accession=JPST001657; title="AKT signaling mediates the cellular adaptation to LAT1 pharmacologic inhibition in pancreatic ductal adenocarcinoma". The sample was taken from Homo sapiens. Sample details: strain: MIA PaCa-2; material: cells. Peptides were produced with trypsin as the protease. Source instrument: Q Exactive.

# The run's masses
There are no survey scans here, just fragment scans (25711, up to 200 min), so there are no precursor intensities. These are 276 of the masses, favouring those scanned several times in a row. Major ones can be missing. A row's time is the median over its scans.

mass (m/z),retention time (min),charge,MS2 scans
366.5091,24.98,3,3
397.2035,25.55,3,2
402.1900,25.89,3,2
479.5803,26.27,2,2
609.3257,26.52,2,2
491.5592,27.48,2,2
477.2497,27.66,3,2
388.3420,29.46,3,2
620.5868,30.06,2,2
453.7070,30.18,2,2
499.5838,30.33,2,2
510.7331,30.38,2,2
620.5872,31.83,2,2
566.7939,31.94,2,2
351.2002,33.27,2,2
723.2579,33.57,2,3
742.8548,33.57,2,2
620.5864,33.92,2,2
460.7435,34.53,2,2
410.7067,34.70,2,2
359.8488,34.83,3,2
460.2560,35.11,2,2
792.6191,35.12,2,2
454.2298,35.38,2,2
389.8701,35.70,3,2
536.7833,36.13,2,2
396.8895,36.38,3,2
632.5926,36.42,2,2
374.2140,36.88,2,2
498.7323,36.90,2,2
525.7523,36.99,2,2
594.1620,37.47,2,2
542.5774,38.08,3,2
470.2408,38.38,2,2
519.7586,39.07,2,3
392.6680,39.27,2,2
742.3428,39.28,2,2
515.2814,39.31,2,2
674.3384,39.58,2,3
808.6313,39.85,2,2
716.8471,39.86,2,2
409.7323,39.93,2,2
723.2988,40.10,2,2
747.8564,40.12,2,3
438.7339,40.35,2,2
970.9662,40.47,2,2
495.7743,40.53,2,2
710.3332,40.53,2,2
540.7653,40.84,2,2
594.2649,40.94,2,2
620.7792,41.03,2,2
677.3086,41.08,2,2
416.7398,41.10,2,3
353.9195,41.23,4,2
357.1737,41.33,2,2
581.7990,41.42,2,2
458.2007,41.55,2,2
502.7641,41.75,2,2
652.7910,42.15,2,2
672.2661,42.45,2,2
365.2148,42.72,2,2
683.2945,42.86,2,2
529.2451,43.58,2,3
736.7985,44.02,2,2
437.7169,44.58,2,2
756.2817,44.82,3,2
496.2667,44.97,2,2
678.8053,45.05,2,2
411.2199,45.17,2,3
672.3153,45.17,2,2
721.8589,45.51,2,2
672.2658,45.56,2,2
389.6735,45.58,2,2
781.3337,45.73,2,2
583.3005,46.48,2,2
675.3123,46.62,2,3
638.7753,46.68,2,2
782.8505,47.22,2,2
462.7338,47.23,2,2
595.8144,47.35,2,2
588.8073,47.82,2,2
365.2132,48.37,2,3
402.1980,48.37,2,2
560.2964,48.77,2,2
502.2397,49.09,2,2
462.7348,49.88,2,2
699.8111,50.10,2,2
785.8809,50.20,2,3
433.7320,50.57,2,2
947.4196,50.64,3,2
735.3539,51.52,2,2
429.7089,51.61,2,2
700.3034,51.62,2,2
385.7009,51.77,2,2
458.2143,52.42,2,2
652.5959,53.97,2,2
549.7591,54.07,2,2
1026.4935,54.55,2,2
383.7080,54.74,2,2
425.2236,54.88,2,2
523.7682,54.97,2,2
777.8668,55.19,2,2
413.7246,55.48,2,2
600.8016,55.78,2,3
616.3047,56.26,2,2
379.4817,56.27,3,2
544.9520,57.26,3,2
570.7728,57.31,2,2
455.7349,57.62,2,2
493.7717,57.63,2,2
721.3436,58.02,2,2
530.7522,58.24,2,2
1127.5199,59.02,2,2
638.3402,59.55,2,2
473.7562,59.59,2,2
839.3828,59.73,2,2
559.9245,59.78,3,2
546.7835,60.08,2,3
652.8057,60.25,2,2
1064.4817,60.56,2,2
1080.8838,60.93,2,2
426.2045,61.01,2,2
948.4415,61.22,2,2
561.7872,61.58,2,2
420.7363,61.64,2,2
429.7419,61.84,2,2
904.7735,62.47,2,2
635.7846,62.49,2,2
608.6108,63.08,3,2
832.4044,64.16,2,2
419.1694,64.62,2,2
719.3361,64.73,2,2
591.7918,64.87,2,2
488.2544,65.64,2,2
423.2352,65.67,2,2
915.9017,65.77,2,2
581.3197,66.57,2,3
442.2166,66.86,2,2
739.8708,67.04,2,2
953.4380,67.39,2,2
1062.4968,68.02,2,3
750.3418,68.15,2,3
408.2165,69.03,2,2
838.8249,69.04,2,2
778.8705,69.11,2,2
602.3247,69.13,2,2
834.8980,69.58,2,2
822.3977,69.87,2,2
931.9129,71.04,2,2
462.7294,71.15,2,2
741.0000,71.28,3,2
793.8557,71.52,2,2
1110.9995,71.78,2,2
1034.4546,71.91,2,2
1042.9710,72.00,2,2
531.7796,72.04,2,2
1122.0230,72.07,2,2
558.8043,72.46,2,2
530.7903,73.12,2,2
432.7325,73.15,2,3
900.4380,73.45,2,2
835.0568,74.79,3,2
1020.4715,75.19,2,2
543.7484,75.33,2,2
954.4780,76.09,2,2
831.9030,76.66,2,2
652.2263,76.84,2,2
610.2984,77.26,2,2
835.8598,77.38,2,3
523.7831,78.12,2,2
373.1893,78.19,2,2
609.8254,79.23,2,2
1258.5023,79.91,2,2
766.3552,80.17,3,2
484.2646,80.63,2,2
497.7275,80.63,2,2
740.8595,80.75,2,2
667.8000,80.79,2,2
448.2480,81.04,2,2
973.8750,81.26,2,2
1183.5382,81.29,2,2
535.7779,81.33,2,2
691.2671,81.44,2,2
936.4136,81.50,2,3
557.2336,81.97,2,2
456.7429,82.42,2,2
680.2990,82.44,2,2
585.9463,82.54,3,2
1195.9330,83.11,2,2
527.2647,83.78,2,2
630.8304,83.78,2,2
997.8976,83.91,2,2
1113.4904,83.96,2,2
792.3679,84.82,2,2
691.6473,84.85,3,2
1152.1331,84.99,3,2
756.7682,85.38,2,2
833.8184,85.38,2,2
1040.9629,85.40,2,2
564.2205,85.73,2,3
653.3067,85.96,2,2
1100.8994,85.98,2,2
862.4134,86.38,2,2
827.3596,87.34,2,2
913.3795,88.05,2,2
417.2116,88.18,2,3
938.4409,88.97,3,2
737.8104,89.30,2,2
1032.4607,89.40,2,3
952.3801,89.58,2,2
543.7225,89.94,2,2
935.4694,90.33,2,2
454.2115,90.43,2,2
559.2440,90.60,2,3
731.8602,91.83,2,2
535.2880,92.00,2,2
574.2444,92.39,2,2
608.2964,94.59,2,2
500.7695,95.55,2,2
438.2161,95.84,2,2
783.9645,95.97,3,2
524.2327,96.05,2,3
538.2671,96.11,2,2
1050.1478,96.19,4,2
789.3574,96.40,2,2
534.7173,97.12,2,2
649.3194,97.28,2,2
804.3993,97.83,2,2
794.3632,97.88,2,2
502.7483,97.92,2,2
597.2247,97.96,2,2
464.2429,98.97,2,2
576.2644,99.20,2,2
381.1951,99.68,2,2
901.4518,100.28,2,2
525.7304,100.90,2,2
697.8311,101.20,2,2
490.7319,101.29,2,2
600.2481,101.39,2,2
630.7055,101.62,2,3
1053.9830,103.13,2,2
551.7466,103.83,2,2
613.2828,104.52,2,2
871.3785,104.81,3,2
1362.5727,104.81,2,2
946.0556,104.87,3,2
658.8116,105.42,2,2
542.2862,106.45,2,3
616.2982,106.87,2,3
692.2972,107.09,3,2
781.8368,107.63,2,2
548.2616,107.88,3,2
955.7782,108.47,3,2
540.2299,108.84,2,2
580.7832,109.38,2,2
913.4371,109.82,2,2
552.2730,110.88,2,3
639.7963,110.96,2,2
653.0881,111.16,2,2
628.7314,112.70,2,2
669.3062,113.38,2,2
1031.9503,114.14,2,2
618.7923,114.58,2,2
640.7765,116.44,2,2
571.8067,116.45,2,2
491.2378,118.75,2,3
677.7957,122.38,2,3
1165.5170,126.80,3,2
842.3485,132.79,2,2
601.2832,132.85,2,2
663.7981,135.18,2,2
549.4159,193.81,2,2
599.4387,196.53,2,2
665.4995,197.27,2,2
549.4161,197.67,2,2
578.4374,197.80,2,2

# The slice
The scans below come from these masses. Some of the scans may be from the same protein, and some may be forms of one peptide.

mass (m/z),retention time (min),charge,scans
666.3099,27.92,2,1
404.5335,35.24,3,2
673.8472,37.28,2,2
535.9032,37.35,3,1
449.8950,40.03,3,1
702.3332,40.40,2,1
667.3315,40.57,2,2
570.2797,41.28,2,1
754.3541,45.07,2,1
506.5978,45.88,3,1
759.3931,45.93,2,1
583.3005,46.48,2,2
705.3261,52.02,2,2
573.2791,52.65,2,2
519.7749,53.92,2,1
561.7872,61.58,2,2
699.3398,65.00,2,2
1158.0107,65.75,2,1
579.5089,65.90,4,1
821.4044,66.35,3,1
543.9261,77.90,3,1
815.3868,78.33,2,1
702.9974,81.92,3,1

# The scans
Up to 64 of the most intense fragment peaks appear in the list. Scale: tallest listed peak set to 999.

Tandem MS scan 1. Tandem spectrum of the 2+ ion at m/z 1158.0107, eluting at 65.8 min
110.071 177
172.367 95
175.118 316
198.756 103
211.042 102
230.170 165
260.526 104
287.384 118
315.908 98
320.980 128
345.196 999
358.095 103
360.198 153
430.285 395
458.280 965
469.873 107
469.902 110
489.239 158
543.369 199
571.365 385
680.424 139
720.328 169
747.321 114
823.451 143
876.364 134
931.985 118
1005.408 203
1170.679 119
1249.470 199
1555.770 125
Peak labels:
m/z 110.071: H immonium
m/z 175.118: y1
m/z 230.170: whole tag
m/z 345.196: b1
m/z 360.198: y3
m/z 430.285: a2
m/z 458.280: b2
m/z 489.239: y4
m/z 543.369: a3
m/z 571.365: b3
m/z 720.328: b10 2+
m/z 747.321: y6
m/z 823.451: b5
m/z 876.364: y7
m/z 1005.408: y8
m/z 1249.470: y10
ID: (tmt)-DLIHDQDEDEEEEEGQR
Assignment confidence: very strong

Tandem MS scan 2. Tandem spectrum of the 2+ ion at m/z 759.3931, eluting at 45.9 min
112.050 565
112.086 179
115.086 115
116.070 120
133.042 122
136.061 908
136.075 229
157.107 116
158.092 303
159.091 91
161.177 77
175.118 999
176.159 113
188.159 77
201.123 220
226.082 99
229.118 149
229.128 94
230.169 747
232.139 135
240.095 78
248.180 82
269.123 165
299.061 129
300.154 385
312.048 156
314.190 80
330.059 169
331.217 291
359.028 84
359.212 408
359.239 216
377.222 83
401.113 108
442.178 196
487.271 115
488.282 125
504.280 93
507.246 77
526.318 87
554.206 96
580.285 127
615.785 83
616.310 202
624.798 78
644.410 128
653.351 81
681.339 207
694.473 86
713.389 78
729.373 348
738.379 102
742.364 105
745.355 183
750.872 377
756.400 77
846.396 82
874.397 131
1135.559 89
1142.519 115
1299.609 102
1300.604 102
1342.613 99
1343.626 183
Peak labels:
m/z 112.086: R-NH3 immonium
m/z 157.107: y1-H2O
m/z 158.092: y1-NH3
m/z 175.118: y1
m/z 230.169: whole tag
m/z 331.217: a1
m/z 359.212: b1
m/z 359.239: y3
m/z 487.271: b2
m/z 488.282: y4
m/z 616.310: b3
m/z 745.355: b4
m/z 750.872: prec-NH3 2+
m/z 756.400: y6-NH3
m/z 874.397: b5
m/z 1142.519: b7-NH3
ID: (tmt)-EQEEEREAIR
Assignment confidence: very strong

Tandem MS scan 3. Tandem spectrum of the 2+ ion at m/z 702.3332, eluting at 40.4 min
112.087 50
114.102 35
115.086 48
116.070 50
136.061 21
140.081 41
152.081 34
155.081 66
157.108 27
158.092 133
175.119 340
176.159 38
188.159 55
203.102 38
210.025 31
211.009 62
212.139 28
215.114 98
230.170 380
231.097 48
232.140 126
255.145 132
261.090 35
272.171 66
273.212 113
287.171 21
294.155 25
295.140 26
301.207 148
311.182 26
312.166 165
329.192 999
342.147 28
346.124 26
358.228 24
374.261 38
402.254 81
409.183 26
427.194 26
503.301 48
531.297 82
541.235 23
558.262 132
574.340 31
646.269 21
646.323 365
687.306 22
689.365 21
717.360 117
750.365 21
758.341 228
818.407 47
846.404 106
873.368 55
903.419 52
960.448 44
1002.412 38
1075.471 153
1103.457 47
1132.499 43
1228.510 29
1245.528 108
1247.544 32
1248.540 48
Peak labels:
m/z 112.087: R-NH3 immonium
m/z 155.081: internal GP
m/z 157.108: y1-H2O
m/z 158.092: y1-NH3
m/z 175.119: y1
m/z 203.102: internal TE-CO
m/z 230.170: whole tag
m/z 231.097: internal TE
m/z 255.145: y2-NH3
m/z 272.171: y2
m/z 273.212: a1
m/z 301.207: b1
m/z 311.182: y3-H2O
m/z 312.166: y3-NH3
m/z 329.192: y3
m/z 346.124: internal TED
m/z 374.261: a2
m/z 402.254: b2
m/z 427.194: y4-NH3
m/z 503.301: a3
m/z 531.297: b3
m/z 541.235: y6-NH3
m/z 558.262: y6
m/z 646.323: b4
m/z 687.306: y7
m/z 689.365: a5
m/z 717.360: b5
m/z 758.341: y8
m/z 818.407: a6
m/z 846.404: b6
m/z 873.368: y9
m/z 903.419: b7
m/z 960.448: b8
m/z 1002.412: y10
m/z 1075.471: b9
m/z 1103.457: y11
m/z 1132.499: b10
ID: (tmt)-ATEDAEGGDGPR
Assignment confidence: very strong

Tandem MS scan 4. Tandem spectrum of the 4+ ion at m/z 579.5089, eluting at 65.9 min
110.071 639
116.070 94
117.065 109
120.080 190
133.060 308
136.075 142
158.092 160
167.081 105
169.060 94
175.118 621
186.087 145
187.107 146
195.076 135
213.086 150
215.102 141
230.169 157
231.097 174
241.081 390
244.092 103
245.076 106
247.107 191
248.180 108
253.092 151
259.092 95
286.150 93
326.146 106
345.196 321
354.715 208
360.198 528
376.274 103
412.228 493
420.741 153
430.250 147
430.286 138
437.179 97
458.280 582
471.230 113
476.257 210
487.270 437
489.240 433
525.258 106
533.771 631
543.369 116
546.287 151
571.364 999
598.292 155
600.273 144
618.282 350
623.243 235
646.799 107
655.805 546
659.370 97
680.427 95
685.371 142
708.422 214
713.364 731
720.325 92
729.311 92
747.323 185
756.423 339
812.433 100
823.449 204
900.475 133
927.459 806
The same neutral mass as scan 1, in a different charge state and at about the same time. Shared peaks include scan 1's b2, b3, b5, b10 2+, y1, y3, y4 and y6.
Peak labels:
m/z 110.071: H immonium
m/z 158.092: y1-NH3
m/z 175.118: y1
m/z 186.087: internal GQ
m/z 230.169: whole tag
m/z 231.097: internal EE-CO
m/z 241.081: internal EE-H2O
m/z 244.092: internal DQ
m/z 245.076: internal DE
m/z 253.092: internal HD
m/z 259.092: internal EE
m/z 286.150: y2-NH3
m/z 345.196: b1
m/z 354.715: b4 2+
m/z 360.198: y3
m/z 412.228: b5 2+
m/z 430.286: a2
m/z 458.280: b2
m/z 471.230: y4-H2O
m/z 476.257: b6 2+
m/z 489.240: y4
m/z 525.258: b7-NH3 2+
m/z 533.771: b7 2+
m/z 543.369: a3
m/z 571.364: b3
m/z 598.292: b8 2+
m/z 600.273: y5-H2O
m/z 618.282: y5
m/z 646.799: b9-H2O 2+
m/z 655.805: b9 2+
m/z 680.427: a4
m/z 708.422: b4
m/z 720.325: b10 2+
m/z 729.311: y6-H2O
m/z 747.323: y6
m/z 823.449: b5
ID: (tmt)-DLIHDQDEDEEEEEGQR
Assignment confidence: very strong

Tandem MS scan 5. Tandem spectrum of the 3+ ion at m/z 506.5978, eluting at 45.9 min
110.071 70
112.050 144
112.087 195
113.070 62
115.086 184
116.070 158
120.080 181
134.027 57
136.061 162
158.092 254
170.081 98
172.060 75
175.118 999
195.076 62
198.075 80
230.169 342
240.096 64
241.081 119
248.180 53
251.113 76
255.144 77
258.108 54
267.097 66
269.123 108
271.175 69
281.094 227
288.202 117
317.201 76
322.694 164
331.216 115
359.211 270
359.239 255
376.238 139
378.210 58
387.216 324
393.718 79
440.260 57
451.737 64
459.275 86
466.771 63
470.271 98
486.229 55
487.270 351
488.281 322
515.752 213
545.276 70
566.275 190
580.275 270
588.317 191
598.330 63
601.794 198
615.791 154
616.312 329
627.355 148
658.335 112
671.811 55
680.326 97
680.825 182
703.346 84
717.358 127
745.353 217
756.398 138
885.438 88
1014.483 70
Same neutral mass as scan 2, in a different charge state and at about the same time. Shared peaks include scan 2's b1, b2, b3, b4, y1, y3 and y4.
Peak labels:
m/z 112.087: R-NH3 immonium
m/z 158.092: y1-NH3
m/z 175.118: y1
m/z 230.169: whole tag
m/z 240.096: internal QE-H2O
m/z 258.108: internal QE
m/z 271.175: y2-NH3
m/z 288.202: y2
m/z 322.694: y5 2+
m/z 331.216: a1
m/z 359.211: b1
m/z 359.239: y3
m/z 378.210: y6-H2O 2+
m/z 387.216: y6 2+
m/z 451.737: y7 2+
m/z 459.275: a2
m/z 470.271: y4-H2O
m/z 486.229: internal EREA
m/z 487.270: b2
m/z 488.281: y4
m/z 515.752: b6 2+
m/z 580.275: b7 2+
m/z 588.317: a3
m/z 615.791: b8 2+
m/z 616.312: b3
m/z 627.355: y5-NH3
m/z 717.358: a4
m/z 745.353: b4
m/z 756.398: y6-NH3
m/z 885.438: y7-NH3
m/z 1014.483: y8-NH3
ID: (tmt)-EQEEEREAIR
Assignment confidence: very strong

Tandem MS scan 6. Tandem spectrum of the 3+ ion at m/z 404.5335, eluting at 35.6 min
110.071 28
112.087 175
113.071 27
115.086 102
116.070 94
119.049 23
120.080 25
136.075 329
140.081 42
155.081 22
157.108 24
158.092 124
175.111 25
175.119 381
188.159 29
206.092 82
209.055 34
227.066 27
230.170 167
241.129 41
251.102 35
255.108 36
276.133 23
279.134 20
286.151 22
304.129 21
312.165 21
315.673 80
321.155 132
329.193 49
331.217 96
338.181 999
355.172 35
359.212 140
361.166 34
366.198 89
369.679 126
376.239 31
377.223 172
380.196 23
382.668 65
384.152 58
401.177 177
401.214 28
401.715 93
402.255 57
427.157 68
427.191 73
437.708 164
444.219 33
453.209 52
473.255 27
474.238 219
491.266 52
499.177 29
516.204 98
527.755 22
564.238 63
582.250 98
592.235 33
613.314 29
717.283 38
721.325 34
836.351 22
Peak labels:
m/z 112.087: R-NH3 immonium
m/z 136.075: Y immonium
m/z 157.108: y1-H2O
m/z 158.092: y1-NH3
m/z 175.119: y1
m/z 230.170: whole tag
m/z 286.151: internal RE
m/z 315.673: b3 2+
m/z 321.155: y2-NH3
m/z 331.217: a1
m/z 338.181: y2
m/z 359.212: b1
m/z 361.166: y5-NH3 2+
m/z 369.679: y5 2+
m/z 380.196: b4 2+
m/z 401.177: internal N(deam)RE
m/z 427.191: y6 2+
m/z 437.708: b5 2+
m/z 453.209: y3
m/z 474.238: b2
m/z 516.204: internal N(deam)RED
m/z 564.238: y4-H2O
m/z 582.250: y4
m/z 613.314: b3-NH3
m/z 721.325: y5-NH3
m/z 836.351: y6-NH3
ID: (tmt)-EN(deam)REDYR
Assignment confidence: very strong

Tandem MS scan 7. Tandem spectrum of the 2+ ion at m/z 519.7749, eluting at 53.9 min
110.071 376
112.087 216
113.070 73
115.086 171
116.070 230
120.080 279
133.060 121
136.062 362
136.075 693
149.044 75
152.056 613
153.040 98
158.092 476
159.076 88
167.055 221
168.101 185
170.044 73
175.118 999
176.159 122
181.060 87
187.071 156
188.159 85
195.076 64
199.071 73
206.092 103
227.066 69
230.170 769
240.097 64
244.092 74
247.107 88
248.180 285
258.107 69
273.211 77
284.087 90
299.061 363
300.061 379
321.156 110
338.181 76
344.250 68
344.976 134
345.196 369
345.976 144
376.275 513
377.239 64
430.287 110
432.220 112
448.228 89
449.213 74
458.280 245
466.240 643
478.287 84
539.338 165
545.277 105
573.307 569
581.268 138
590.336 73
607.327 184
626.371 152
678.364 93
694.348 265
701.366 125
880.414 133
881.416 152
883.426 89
Peak labels:
m/z 112.087: R-NH3 immonium
m/z 120.080: F immonium
m/z 158.092: y1-NH3
m/z 175.118: y1
m/z 230.170: whole tag
m/z 377.239: b1
m/z 432.220: y4
m/z 478.287: b2
m/z 607.327: b3
m/z 678.364: b4
ID: (tmt)-FTEAGER
Assignment confidence: weak

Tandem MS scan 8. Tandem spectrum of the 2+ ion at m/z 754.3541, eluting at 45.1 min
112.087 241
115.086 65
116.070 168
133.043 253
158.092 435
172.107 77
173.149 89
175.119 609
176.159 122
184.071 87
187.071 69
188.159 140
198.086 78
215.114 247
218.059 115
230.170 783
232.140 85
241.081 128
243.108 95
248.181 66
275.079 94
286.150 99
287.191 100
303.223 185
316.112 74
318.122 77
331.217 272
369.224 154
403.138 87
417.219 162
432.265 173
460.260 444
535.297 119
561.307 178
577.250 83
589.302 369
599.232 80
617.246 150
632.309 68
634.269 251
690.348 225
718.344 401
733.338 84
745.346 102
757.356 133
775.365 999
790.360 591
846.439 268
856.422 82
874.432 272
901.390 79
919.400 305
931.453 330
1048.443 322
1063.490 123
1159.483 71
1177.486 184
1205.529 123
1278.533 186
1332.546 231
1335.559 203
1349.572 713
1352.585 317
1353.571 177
Peak labels:
m/z 112.087: R-NH3 immonium
m/z 133.043: C(cam) immonium
m/z 158.092: y1-NH3
m/z 175.119: y1
m/z 187.071: internal EG
m/z 215.114: y2-NH3
m/z 218.059: internal GC(cam)
m/z 230.170: whole tag
m/z 232.140: y2
m/z 243.108: internal GGAG
m/z 275.079: internal GC(cam)G
m/z 286.150: y3-NH3
m/z 303.223: a1
m/z 316.112: internal EEG
m/z 331.217: b1
m/z 417.219: y5
m/z 432.265: a2
m/z 460.260: b2
m/z 561.307: a3
m/z 577.250: y6
m/z 589.302: b3
m/z 617.246: y7-NH3
m/z 634.269: y7
m/z 690.348: a4
m/z 718.344: b4
m/z 733.338: y8
m/z 745.346: prec-H2O 2+
m/z 757.356: b5-H2O
m/z 775.365: b5
m/z 790.360: y9
m/z 846.439: a6
m/z 856.422: b6-H2O
m/z 874.432: b6
m/z 901.390: y10-H2O
m/z 919.400: y10
m/z 931.453: b7
m/z 1048.443: y11
m/z 1159.483: y12-H2O
m/z 1177.486: y12
m/z 1205.529: b10
ID: (tmt)-TEEEGVGC(cam)GGAGR
Assignment confidence: very strong

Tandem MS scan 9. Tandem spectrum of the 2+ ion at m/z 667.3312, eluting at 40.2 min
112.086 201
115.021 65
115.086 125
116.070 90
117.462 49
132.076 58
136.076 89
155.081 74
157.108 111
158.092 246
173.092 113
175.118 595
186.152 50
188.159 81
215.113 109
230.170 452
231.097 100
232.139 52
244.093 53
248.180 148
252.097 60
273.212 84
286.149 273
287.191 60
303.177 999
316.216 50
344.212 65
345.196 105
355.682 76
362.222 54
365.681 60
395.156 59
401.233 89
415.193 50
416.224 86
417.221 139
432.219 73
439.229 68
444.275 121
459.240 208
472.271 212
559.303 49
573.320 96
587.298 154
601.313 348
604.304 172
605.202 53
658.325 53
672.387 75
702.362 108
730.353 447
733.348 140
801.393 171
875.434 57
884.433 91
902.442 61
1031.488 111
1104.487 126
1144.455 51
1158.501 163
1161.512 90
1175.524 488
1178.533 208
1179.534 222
Peak labels:
m/z 112.086: R-NH3 immonium
m/z 155.081: internal AT-H2O
m/z 157.108: y1-H2O
m/z 158.092: y1-NH3
m/z 173.092: internal AT
m/z 175.118: y1
m/z 215.113: y2-NH3
m/z 230.170: whole tag
m/z 231.097: internal TE
m/z 232.139: y2
m/z 286.149: y3-NH3
m/z 287.191: b1
m/z 303.177: y3
m/z 316.216: a2
m/z 344.212: b2
m/z 401.233: b3
m/z 415.193: y4-NH3
m/z 432.219: y4
m/z 444.275: a4
m/z 472.271: b4
m/z 573.320: a5
m/z 601.313: b5
m/z 604.304: y6
m/z 658.325: prec-H2O 2+
m/z 702.362: a6
m/z 730.353: b6
m/z 733.348: y7
m/z 801.393: b7
m/z 884.433: b8-H2O
m/z 902.442: b8
m/z 1031.488: b9
ID: (tmt)-GGGAEEATEAGR
Assignment confidence: very strong

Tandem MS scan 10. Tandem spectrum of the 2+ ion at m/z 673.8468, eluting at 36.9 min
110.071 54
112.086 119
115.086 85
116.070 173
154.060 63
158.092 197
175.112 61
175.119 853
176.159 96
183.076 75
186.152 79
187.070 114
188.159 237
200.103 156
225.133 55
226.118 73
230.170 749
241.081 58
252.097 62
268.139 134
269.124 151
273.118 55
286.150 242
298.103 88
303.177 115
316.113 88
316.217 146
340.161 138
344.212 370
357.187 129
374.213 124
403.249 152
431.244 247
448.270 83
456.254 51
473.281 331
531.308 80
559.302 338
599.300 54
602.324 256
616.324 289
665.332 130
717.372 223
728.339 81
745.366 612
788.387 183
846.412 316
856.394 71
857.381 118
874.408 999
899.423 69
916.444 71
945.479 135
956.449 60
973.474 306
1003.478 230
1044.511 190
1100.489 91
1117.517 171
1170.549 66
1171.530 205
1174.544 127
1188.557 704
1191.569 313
Peak labels:
m/z 112.086: R-NH3 immonium
m/z 158.092: y1-NH3
m/z 175.119: y1
m/z 187.070: internal GE
m/z 200.103: internal AQ
m/z 230.170: whole tag
m/z 273.118: internal SQG
m/z 286.150: y2-NH3
m/z 298.103: internal GEE-H2O
m/z 303.177: y2
m/z 316.113: internal GEE
m/z 316.217: a1
m/z 344.212: b1
m/z 357.187: y3-NH3
m/z 374.213: y3
m/z 403.249: a2
m/z 431.244: b2
m/z 456.254: y4-NH3
m/z 473.281: y4
m/z 531.308: a3
m/z 559.302: b3
m/z 599.300: b4-NH3
m/z 602.324: y5
m/z 616.324: b4
m/z 665.332: prec-NH3 2+
m/z 717.372: a5
m/z 728.339: b5-NH3
m/z 745.366: b5
m/z 788.387: y7
m/z 846.412: a6
m/z 856.394: b6-H2O
m/z 857.381: b6-NH3
m/z 874.408: b6
m/z 899.423: y8-NH3
m/z 916.444: y8
m/z 945.479: a7
m/z 956.449: b7-NH3
m/z 973.474: b7
m/z 1003.478: y9
m/z 1044.511: b8
ID: (tmt)-NSQGEEVAQR
Assignment confidence: very strong

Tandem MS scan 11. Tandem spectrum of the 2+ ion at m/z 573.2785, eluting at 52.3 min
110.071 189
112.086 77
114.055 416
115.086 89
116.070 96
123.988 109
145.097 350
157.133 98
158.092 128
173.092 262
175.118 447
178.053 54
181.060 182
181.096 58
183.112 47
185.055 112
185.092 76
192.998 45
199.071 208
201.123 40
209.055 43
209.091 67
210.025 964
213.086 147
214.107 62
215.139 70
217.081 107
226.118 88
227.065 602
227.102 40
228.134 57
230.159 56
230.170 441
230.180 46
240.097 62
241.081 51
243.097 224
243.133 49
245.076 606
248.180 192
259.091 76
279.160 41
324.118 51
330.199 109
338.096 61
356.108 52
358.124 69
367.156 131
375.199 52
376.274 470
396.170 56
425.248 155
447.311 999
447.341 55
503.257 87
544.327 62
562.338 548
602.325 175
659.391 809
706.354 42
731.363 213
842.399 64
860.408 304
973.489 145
Peak labels:
m/z 114.055: b1
m/z 230.170: whole tag
m/z 243.097: b2
m/z 330.199: y4 2+
m/z 358.124: b3
m/z 376.274: y1
m/z 447.311: y2
m/z 544.327: y3-H2O
m/z 562.338: y3
m/z 659.391: y4
ID: (ac)-AEDEPDAK(tmt)
Assignment confidence: strong

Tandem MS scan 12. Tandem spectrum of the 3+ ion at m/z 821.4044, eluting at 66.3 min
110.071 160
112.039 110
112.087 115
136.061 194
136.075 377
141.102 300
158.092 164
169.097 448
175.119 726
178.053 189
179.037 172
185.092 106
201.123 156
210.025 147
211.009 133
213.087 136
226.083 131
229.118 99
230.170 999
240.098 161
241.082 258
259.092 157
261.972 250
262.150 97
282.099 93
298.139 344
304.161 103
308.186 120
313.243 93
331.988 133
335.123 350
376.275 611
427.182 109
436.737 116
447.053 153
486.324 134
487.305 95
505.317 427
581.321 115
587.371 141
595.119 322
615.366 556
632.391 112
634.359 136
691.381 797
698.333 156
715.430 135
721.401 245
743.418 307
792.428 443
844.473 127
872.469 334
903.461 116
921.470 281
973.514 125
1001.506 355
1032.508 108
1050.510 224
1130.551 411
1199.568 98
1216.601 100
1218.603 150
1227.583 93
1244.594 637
Peak labels:
m/z 141.102: internal PA-CO
m/z 169.097: internal PA
m/z 230.170: whole tag
m/z 240.098: b2-H2O
m/z 241.082: b2-NH3
m/z 259.092: internal EE
m/z 298.139: internal PAE
m/z 308.186: b3 2+
m/z 376.275: y1
m/z 427.182: internal PAEE
m/z 436.737: b5 2+
m/z 486.324: internal QK(tmt)
m/z 487.305: y2-H2O
m/z 505.317: y2
m/z 587.371: a3
m/z 615.366: b3
m/z 634.359: y3
m/z 691.381: y4
m/z 698.333: b10-NH3 2+
m/z 715.430: a4
m/z 743.418: b4
m/z 792.428: y5
m/z 844.473: a5
m/z 872.469: b5
m/z 903.461: y6-H2O
m/z 921.470: y6
m/z 973.514: a6
m/z 1001.506: b6
m/z 1032.508: y7-H2O
m/z 1050.510: y7
m/z 1130.551: b7
m/z 1216.601: a8
m/z 1218.603: y9
m/z 1244.594: b8
ID: (ac)-SQK(tmt)QEEENPAEETGEEK(tmt)
Assignment confidence: very strong

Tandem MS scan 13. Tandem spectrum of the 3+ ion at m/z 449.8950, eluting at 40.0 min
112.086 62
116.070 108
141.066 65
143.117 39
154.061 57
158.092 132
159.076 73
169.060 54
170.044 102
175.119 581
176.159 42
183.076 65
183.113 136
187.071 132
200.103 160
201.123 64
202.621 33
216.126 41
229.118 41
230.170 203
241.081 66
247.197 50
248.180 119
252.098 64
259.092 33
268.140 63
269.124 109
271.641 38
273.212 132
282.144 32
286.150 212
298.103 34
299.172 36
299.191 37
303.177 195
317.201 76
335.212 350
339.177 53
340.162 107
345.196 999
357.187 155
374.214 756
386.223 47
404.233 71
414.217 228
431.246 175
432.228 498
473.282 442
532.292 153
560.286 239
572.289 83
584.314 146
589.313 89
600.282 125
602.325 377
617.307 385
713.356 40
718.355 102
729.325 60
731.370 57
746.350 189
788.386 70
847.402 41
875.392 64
Compared with scan 10, this peptide measures about 0.98 Da heavier. The peaks in common include that scan's y1, y2, y3, y4, y5 and y7. Moved by the same mass: scan 10's b1 to 345.196, b2 to 432.228, b3 to 560.286, b4 to 617.307, b5 to 746.350.
Peak labels:
m/z 112.086: R-NH3 immonium
m/z 158.092: y1-NH3
m/z 159.076: internal GE-CO
m/z 169.060: internal GE-H2O
m/z 175.119: y1
m/z 187.071: internal GE
m/z 200.103: internal AQ
m/z 201.123: internal EV-CO
m/z 229.118: internal EV
m/z 230.170: whole tag
m/z 241.081: internal EE-H2O
m/z 259.092: internal EE
m/z 286.150: y2-NH3
m/z 299.172: internal VAQ
m/z 303.177: y2
m/z 317.201: a1
m/z 345.196: b1
m/z 357.187: y3-NH3
m/z 374.214: y3
m/z 404.233: a2
m/z 414.217: b2-H2O
m/z 432.228: b2
m/z 473.282: y4
m/z 532.292: a3
m/z 560.286: b3
m/z 584.314: y5-H2O
m/z 589.313: a4
m/z 600.282: b4-NH3
m/z 602.325: y5
m/z 617.307: b4
m/z 713.356: y6-H2O
m/z 718.355: a5
m/z 729.325: b5-NH3
m/z 731.370: y6
m/z 746.350: b5
m/z 788.386: y7
m/z 847.402: a6
m/z 875.392: b6
ID: (tmt)-N(deam)SQGEEVAQR
Assignment confidence: very strong

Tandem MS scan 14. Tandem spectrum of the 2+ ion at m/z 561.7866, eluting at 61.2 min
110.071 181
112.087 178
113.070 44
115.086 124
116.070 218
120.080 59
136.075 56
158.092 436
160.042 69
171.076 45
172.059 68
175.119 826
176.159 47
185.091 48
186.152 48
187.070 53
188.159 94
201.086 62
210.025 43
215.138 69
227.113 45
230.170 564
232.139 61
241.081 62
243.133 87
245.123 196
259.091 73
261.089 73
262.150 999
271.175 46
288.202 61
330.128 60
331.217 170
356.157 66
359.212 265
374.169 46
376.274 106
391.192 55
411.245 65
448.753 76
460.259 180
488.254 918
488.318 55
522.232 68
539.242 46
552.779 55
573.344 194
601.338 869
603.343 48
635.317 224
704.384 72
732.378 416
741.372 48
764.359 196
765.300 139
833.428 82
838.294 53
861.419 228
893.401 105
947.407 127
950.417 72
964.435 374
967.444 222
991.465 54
Peak labels:
m/z 112.087: R-NH3 immonium
m/z 158.092: y1-NH3
m/z 175.119: y1
m/z 215.138: internal EL-CO
m/z 230.170: whole tag
m/z 243.133: internal EL
m/z 245.123: y2-NH3
m/z 261.089: internal ME
m/z 262.150: y2
m/z 331.217: a1
m/z 359.212: b1
m/z 374.169: y3-NH3
m/z 391.192: y3
m/z 460.259: a2
m/z 488.254: b2
m/z 522.232: y4
m/z 552.779: prec-H2O 2+
m/z 573.344: a3
m/z 601.338: b3
m/z 635.317: y5
m/z 704.384: a4
m/z 732.378: b4
m/z 764.359: y6
m/z 833.428: a5
m/z 861.419: b5
ID: (tmt)-EELMESR
Assignment confidence: very strong

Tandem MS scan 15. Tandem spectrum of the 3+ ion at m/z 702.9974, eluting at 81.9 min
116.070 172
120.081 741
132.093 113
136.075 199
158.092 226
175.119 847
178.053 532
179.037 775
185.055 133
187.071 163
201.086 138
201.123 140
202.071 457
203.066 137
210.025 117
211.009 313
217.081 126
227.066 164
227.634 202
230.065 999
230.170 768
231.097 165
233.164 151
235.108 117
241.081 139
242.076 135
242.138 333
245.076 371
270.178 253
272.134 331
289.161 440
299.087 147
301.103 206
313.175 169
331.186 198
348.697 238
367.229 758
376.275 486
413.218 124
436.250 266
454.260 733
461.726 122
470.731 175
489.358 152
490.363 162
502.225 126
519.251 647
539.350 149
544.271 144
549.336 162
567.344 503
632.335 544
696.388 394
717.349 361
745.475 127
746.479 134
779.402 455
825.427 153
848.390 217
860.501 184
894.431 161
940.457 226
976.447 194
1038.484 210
Peak labels:
m/z 120.081: F immonium
m/z 158.092: y1-NH3
m/z 175.119: y1
m/z 185.055: internal SD-H2O
m/z 187.071: internal EG
m/z 201.123: internal SL
m/z 203.066: internal SD
m/z 217.081: internal ED-CO
m/z 227.066: internal ED-H2O
m/z 227.634: b2 2+
m/z 230.170: whole tag
m/z 231.097: internal TE
m/z 245.076: internal ED
m/z 272.134: y2-NH3
m/z 289.161: y2
m/z 348.697: b4 2+
m/z 367.229: b1
m/z 413.218: b5 2+
m/z 436.250: b2-H2O
m/z 454.260: b2
m/z 461.726: b6-H2O 2+
m/z 470.731: b6 2+
m/z 502.225: y4-NH3
m/z 519.251: y4
m/z 539.350: a3
m/z 549.336: b3-H2O
m/z 567.344: b3
m/z 632.335: y5
m/z 696.388: b4
m/z 779.402: y6
m/z 825.427: b5
m/z 894.431: y7
m/z 940.457: b6
m/z 1038.484: y9
ID: (tmt)-HSLEEDEGSDFITENR
Assignment confidence: very strong

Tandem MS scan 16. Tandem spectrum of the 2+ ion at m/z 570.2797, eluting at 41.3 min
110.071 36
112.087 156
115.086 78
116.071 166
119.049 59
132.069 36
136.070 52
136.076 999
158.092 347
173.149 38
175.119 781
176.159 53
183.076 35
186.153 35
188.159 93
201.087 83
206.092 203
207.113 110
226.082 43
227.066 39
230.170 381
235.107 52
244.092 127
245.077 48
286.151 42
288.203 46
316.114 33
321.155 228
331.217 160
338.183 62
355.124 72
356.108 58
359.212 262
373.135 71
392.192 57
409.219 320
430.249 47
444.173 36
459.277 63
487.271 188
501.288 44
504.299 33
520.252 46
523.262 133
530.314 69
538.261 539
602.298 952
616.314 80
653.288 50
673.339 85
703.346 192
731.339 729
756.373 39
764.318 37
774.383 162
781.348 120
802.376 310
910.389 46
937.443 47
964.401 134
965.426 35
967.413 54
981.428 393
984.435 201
Peak labels:
m/z 112.087: R-NH3 immonium
m/z 136.076: Y immonium
m/z 158.092: y1-NH3
m/z 175.119: y1
m/z 183.076: internal EA-H2O
m/z 201.087: internal EA
m/z 207.113: internal AY-CO
m/z 227.066: internal DE-H2O
m/z 230.170: whole tag
m/z 235.107: internal AY
m/z 244.092: internal QD
m/z 245.077: internal DE
m/z 316.114: internal DEA
m/z 321.155: y2-NH3
m/z 331.217: a1
m/z 338.183: y2
m/z 355.124: internal QDE-H2O
m/z 359.212: b1
m/z 373.135: internal QDE
m/z 392.192: y3-NH3
m/z 409.219: y3
m/z 444.173: internal QDEA
m/z 459.277: a2
m/z 487.271: b2
m/z 520.252: y4-H2O
m/z 538.261: y4
m/z 602.298: b3
m/z 653.288: y5
m/z 703.346: a4
m/z 731.339: b4
m/z 764.318: y6-NH3
m/z 774.383: a5
m/z 781.348: y6
m/z 802.376: b5
ID: (tmt)-EQDEAYR
Assignment confidence: very strong

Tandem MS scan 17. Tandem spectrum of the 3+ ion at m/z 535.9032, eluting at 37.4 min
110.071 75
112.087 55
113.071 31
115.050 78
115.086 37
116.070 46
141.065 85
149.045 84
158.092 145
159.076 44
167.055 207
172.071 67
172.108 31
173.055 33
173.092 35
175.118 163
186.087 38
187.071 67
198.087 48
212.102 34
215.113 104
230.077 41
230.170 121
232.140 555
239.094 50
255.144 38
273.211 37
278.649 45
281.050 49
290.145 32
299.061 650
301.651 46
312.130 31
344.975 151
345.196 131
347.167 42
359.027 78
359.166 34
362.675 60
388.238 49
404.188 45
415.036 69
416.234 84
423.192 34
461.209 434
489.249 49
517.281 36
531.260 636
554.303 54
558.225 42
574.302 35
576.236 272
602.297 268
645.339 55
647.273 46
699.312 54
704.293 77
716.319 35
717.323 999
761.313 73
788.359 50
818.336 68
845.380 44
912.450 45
Peak labels:
m/z 112.087: R-NH3 immonium
m/z 115.050: internal GG
m/z 158.092: y1-NH3
m/z 159.076: internal AD-CO
m/z 172.071: internal GGG
m/z 173.055: internal DG
m/z 175.118: y1
m/z 186.087: internal AGG
m/z 187.071: internal AD
m/z 215.113: y2-NH3
m/z 230.077: internal DGG
m/z 230.170: whole tag
m/z 232.140: y2
m/z 345.196: b1
m/z 347.167: y3
m/z 388.238: a2
m/z 404.188: y4
m/z 416.234: b2
m/z 461.209: y5
m/z 531.260: b3
m/z 558.225: y6-H2O
m/z 574.302: a4
m/z 576.236: y6
m/z 602.297: b4
m/z 647.273: y7
m/z 699.312: b5-H2O
m/z 704.293: y8
m/z 717.323: b5
m/z 761.313: y9
m/z 788.359: b6
m/z 818.336: y10
m/z 845.380: b7
ID: (tmt)-DADADAGGGADGGDGR
Assignment confidence: very strong

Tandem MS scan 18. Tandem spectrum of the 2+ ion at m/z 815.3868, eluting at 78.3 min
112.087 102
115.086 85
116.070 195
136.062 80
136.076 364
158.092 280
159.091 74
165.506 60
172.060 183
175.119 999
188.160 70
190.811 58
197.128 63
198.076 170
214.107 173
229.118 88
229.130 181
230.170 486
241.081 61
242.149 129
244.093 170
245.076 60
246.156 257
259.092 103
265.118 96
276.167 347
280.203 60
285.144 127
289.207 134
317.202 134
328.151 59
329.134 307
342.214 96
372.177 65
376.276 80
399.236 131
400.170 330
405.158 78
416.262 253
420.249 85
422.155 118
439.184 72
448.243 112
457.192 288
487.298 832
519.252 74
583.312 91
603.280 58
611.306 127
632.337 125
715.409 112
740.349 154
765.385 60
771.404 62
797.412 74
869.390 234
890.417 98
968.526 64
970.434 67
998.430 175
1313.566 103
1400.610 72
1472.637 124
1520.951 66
Peak labels:
m/z 112.087: R-NH3 immonium
m/z 136.076: Y immonium
m/z 158.092: y1-NH3
m/z 175.119: y1
m/z 230.170: whole tag
m/z 276.167: y2
m/z 289.207: a1
m/z 317.202: b1
m/z 372.177: internal EEI
m/z 420.249: a2
m/z 422.155: internal YEE
m/z 448.243: b2
m/z 519.252: y4
m/z 583.312: a3
m/z 611.306: b3
m/z 632.337: y5
m/z 740.349: b4
m/z 869.390: b5
m/z 890.417: y7
m/z 970.434: a6
m/z 998.430: b6
m/z 1313.566: y10
ID: (tmt)-SMYEEEINETR
Assignment confidence: very strong

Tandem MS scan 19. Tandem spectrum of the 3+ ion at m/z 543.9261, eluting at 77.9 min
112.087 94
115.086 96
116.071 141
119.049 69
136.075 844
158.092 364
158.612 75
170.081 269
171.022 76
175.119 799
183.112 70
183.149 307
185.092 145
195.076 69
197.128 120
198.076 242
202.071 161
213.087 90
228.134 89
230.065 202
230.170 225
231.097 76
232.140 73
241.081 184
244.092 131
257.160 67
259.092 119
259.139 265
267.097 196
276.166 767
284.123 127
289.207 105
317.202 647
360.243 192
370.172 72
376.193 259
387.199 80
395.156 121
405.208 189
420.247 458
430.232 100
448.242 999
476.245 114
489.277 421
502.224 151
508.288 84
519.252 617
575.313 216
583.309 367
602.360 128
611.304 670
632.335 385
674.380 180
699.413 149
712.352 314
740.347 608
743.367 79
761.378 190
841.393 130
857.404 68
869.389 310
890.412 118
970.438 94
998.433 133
Same neutral mass as scan 18, at another charge and at about the same time. The peaks in common include that scan's b4, b5, b6, y1, y2, y4, y5 and y7.
Peak labels:
m/z 112.087: R-NH3 immonium
m/z 136.075: Y immonium
m/z 158.092: y1-NH3
m/z 175.119: y1
m/z 213.087: internal ET-H2O
m/z 228.134: internal IN
m/z 230.170: whole tag
m/z 231.097: internal ET
m/z 241.081: internal EE-H2O
m/z 244.092: internal NE
m/z 259.092: internal EE
m/z 259.139: y2-NH3
m/z 276.166: y2
m/z 289.207: a1
m/z 317.202: b1
m/z 387.199: y3-H2O
m/z 405.208: y3
m/z 420.247: a2
m/z 430.232: b2-H2O
m/z 448.242: b2
m/z 502.224: y4-NH3
m/z 519.252: y4
m/z 583.309: a3
m/z 611.304: b3
m/z 632.335: y5
m/z 712.352: a4
m/z 740.347: b4
m/z 743.367: y6-H2O
m/z 761.378: y6
m/z 841.393: a5
m/z 869.389: b5
m/z 890.412: y7
m/z 970.438: a6
m/z 998.433: b6
ID: (tmt)-SMYEEEINETR
Assignment confidence: very strong

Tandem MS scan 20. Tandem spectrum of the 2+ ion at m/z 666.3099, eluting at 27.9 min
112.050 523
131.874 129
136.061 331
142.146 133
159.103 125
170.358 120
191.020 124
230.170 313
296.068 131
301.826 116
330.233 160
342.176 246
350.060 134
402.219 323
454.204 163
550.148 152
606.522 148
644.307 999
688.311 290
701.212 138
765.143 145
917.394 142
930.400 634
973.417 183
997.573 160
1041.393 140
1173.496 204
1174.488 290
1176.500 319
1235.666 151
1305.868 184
Peak labels:
m/z 230.170: whole tag
m/z 342.176: y3-NH3
m/z 402.219: b2
m/z 644.307: y8
m/z 688.311: b6
m/z 930.400: y12
m/z 973.417: b11
ID: (tmt)-GDGGGDGGGGGPSR
Assignment confidence: weak

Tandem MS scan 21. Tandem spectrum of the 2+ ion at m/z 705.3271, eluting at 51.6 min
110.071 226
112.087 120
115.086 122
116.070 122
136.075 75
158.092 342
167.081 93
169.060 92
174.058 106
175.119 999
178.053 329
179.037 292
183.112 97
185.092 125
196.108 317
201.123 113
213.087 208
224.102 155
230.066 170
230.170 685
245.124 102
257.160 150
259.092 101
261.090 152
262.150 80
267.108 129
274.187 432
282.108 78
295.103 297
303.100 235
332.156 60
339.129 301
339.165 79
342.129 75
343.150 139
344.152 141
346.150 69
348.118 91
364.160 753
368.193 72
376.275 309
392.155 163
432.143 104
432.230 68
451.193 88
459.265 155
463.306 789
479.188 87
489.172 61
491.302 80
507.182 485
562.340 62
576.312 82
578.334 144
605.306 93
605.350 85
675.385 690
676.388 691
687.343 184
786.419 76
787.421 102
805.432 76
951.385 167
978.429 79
Peak labels:
m/z 112.087: R-NH3 immonium
m/z 158.092: y1-NH3
m/z 175.119: y1
m/z 230.170: whole tag
m/z 257.160: y2-NH3
m/z 274.187: y2
m/z 432.230: b2
m/z 459.265: y4
m/z 951.385: b7
m/z 978.429: y9
ID: (tmt)-SDGSMEDANVR
Assignment confidence: strong

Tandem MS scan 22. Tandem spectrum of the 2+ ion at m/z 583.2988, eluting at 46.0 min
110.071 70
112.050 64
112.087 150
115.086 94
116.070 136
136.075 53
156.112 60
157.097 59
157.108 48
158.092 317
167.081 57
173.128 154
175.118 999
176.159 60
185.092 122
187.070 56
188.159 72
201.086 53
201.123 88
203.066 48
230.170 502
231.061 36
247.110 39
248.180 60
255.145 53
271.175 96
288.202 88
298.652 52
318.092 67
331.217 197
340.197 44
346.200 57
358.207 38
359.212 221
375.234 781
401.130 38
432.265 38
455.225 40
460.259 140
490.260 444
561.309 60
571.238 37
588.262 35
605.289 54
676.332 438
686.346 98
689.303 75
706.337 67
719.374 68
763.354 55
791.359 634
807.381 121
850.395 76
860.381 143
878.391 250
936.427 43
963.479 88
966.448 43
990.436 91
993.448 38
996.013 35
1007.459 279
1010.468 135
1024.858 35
Peak labels:
m/z 112.087: R-NH3 immonium
m/z 157.108: y1-H2O
m/z 158.092: y1-NH3
m/z 173.128: internal SL-CO
m/z 175.118: y1
m/z 201.123: internal SL
m/z 203.066: internal DS
m/z 230.170: whole tag
m/z 231.061: internal DD
m/z 271.175: y2-NH3
m/z 288.202: y2
m/z 318.092: internal DDS
m/z 331.217: a1
m/z 358.207: y3-NH3
m/z 359.212: b1
m/z 375.234: y3
m/z 432.265: a2
m/z 460.259: b2
m/z 490.260: y4
m/z 561.309: b3
m/z 588.262: y5-NH3
m/z 605.289: y5
m/z 676.332: b4
m/z 689.303: y6-NH3
m/z 706.337: y6
m/z 791.359: b5
m/z 807.381: y7
m/z 850.395: a6
m/z 860.381: b6-H2O
m/z 878.391: b6
ID: (tmt)-ETTDDSLR
Assignment confidence: very strong

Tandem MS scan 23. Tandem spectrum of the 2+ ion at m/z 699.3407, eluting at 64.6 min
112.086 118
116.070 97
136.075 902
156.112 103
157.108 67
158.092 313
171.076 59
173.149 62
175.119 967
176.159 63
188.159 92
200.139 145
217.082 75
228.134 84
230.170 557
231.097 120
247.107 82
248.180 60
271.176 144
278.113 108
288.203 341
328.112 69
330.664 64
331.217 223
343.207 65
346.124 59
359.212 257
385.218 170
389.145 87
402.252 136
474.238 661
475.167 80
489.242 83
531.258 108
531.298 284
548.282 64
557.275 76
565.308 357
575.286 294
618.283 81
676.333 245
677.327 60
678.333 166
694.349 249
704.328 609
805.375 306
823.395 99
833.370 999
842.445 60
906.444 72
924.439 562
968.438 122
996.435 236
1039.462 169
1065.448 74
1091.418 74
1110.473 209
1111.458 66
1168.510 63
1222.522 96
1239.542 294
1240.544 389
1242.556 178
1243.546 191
Peak labels:
m/z 112.086: R-NH3 immonium
m/z 136.075: Y immonium
m/z 157.108: y1-H2O
m/z 158.092: y1-NH3
m/z 175.119: y1
m/z 200.139: internal NL-CO
m/z 217.082: internal DT
m/z 228.134: internal NL
m/z 230.170: whole tag
m/z 231.097: internal TE
m/z 271.176: y2-NH3
m/z 278.113: internal YN
m/z 288.203: y2
m/z 328.112: internal DTE-H2O
m/z 331.217: a1
m/z 346.124: internal DTE
m/z 359.212: b1
m/z 385.218: y3-NH3
m/z 474.238: b2
m/z 475.167: internal DTEE
m/z 548.282: y4-NH3
m/z 557.275: b3-H2O
m/z 565.308: y4
m/z 575.286: b3
m/z 676.333: a4
m/z 677.327: y5-NH3
m/z 694.349: y5
m/z 704.328: b4
m/z 805.375: y6-H2O
m/z 823.395: y6
m/z 833.370: b5
m/z 924.439: y7
m/z 968.438: a6
m/z 996.435: b6
m/z 1039.462: y8
m/z 1110.473: b7
ID: (tmt)-EDTEEYNLR
Assignment confidence: very strong

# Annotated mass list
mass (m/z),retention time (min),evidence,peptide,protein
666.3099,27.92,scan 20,(tmt)-GDGGGDGGGGGPSR (uncertain),"USP24, if the peptide is right"
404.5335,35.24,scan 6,(tmt)-EN(deam)REDYR,STIP1 (or a close relative)
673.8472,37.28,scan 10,(tmt)-NSQGEEVAQR,LMNB1
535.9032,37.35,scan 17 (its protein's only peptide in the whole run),(tmt)-DADADAGGGADGGDGR,LAGE3 (rests on one peptide)
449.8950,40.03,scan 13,(tmt)-N(deam)SQGEEVAQR,LMNB1
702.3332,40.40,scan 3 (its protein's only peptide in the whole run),(tmt)-ATEDAEGGDGPR,PNISR (rests on one peptide)
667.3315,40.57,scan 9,(tmt)-GGGAEEATEAGR,TXLNG
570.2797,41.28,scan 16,(tmt)-EQDEAYR,FAF1
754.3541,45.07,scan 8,(tmt)-TEEEGVGC(cam)GGAGR,CHAF1A
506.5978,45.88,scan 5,(tmt)-EQEEEREAIR,FAF1
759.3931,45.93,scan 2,(tmt)-EQEEEREAIR,FAF1
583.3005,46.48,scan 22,(tmt)-ETTDDSLR,HNRNPA3
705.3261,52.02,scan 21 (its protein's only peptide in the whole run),(tmt)-SDGSMEDANVR,ASPM (rests on one peptide)
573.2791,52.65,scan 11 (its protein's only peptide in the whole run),(ac)-AEDEPDAK(tmt),RFX5 (rests on one peptide)
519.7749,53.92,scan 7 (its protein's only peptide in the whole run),(tmt)-FTEAGER (only a guess),"MRPL24, if the peptide is right (rests on one peptide)"
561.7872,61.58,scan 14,(tmt)-EELMESR,LMNB1
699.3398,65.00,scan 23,(tmt)-EDTEEYNLR,HNRNPA3
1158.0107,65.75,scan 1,(tmt)-DLIHDQDEDEEEEEGQR,NSFL1C
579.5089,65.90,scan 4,(tmt)-DLIHDQDEDEEEEEGQR,NSFL1C
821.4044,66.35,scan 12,(ac)-SQK(tmt)QEEENPAEETGEEK(tmt),ENSA
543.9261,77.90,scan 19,(tmt)-SMYEEEINETR,LMNB1
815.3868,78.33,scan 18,(tmt)-SMYEEEINETR,LMNB1
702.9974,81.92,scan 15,(tmt)-HSLEEDEGSDFITENR,TXLNG

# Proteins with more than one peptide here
- Scans 2, 5 and 16: 2 peptides of FAS-associated factor 1 (FAF1, Q9UNN5). These scans cover residues 510-516 and 545-554 of its 650 residues.
- Scans 9 and 15: 2 peptides of Gamma-taxilin (TXLNG, Q9NUQ3). These scans cover residues 13-24 and 78-93 of its 528 residues.
- Scans 10, 13, 14, 18 and 19: 3 peptides of Lamin-B1 (LMNB1, P20700). These scans cover residues 210-220, 291-297 and 533-542 of its 586 residues.
- Scans 22 and 23: 2 peptides of Heterogeneous nuclear ribonucleoprotein A3 (HNRNPA3, P51991). These scans cover residues 45-52 and 135-143 of its 378 residues.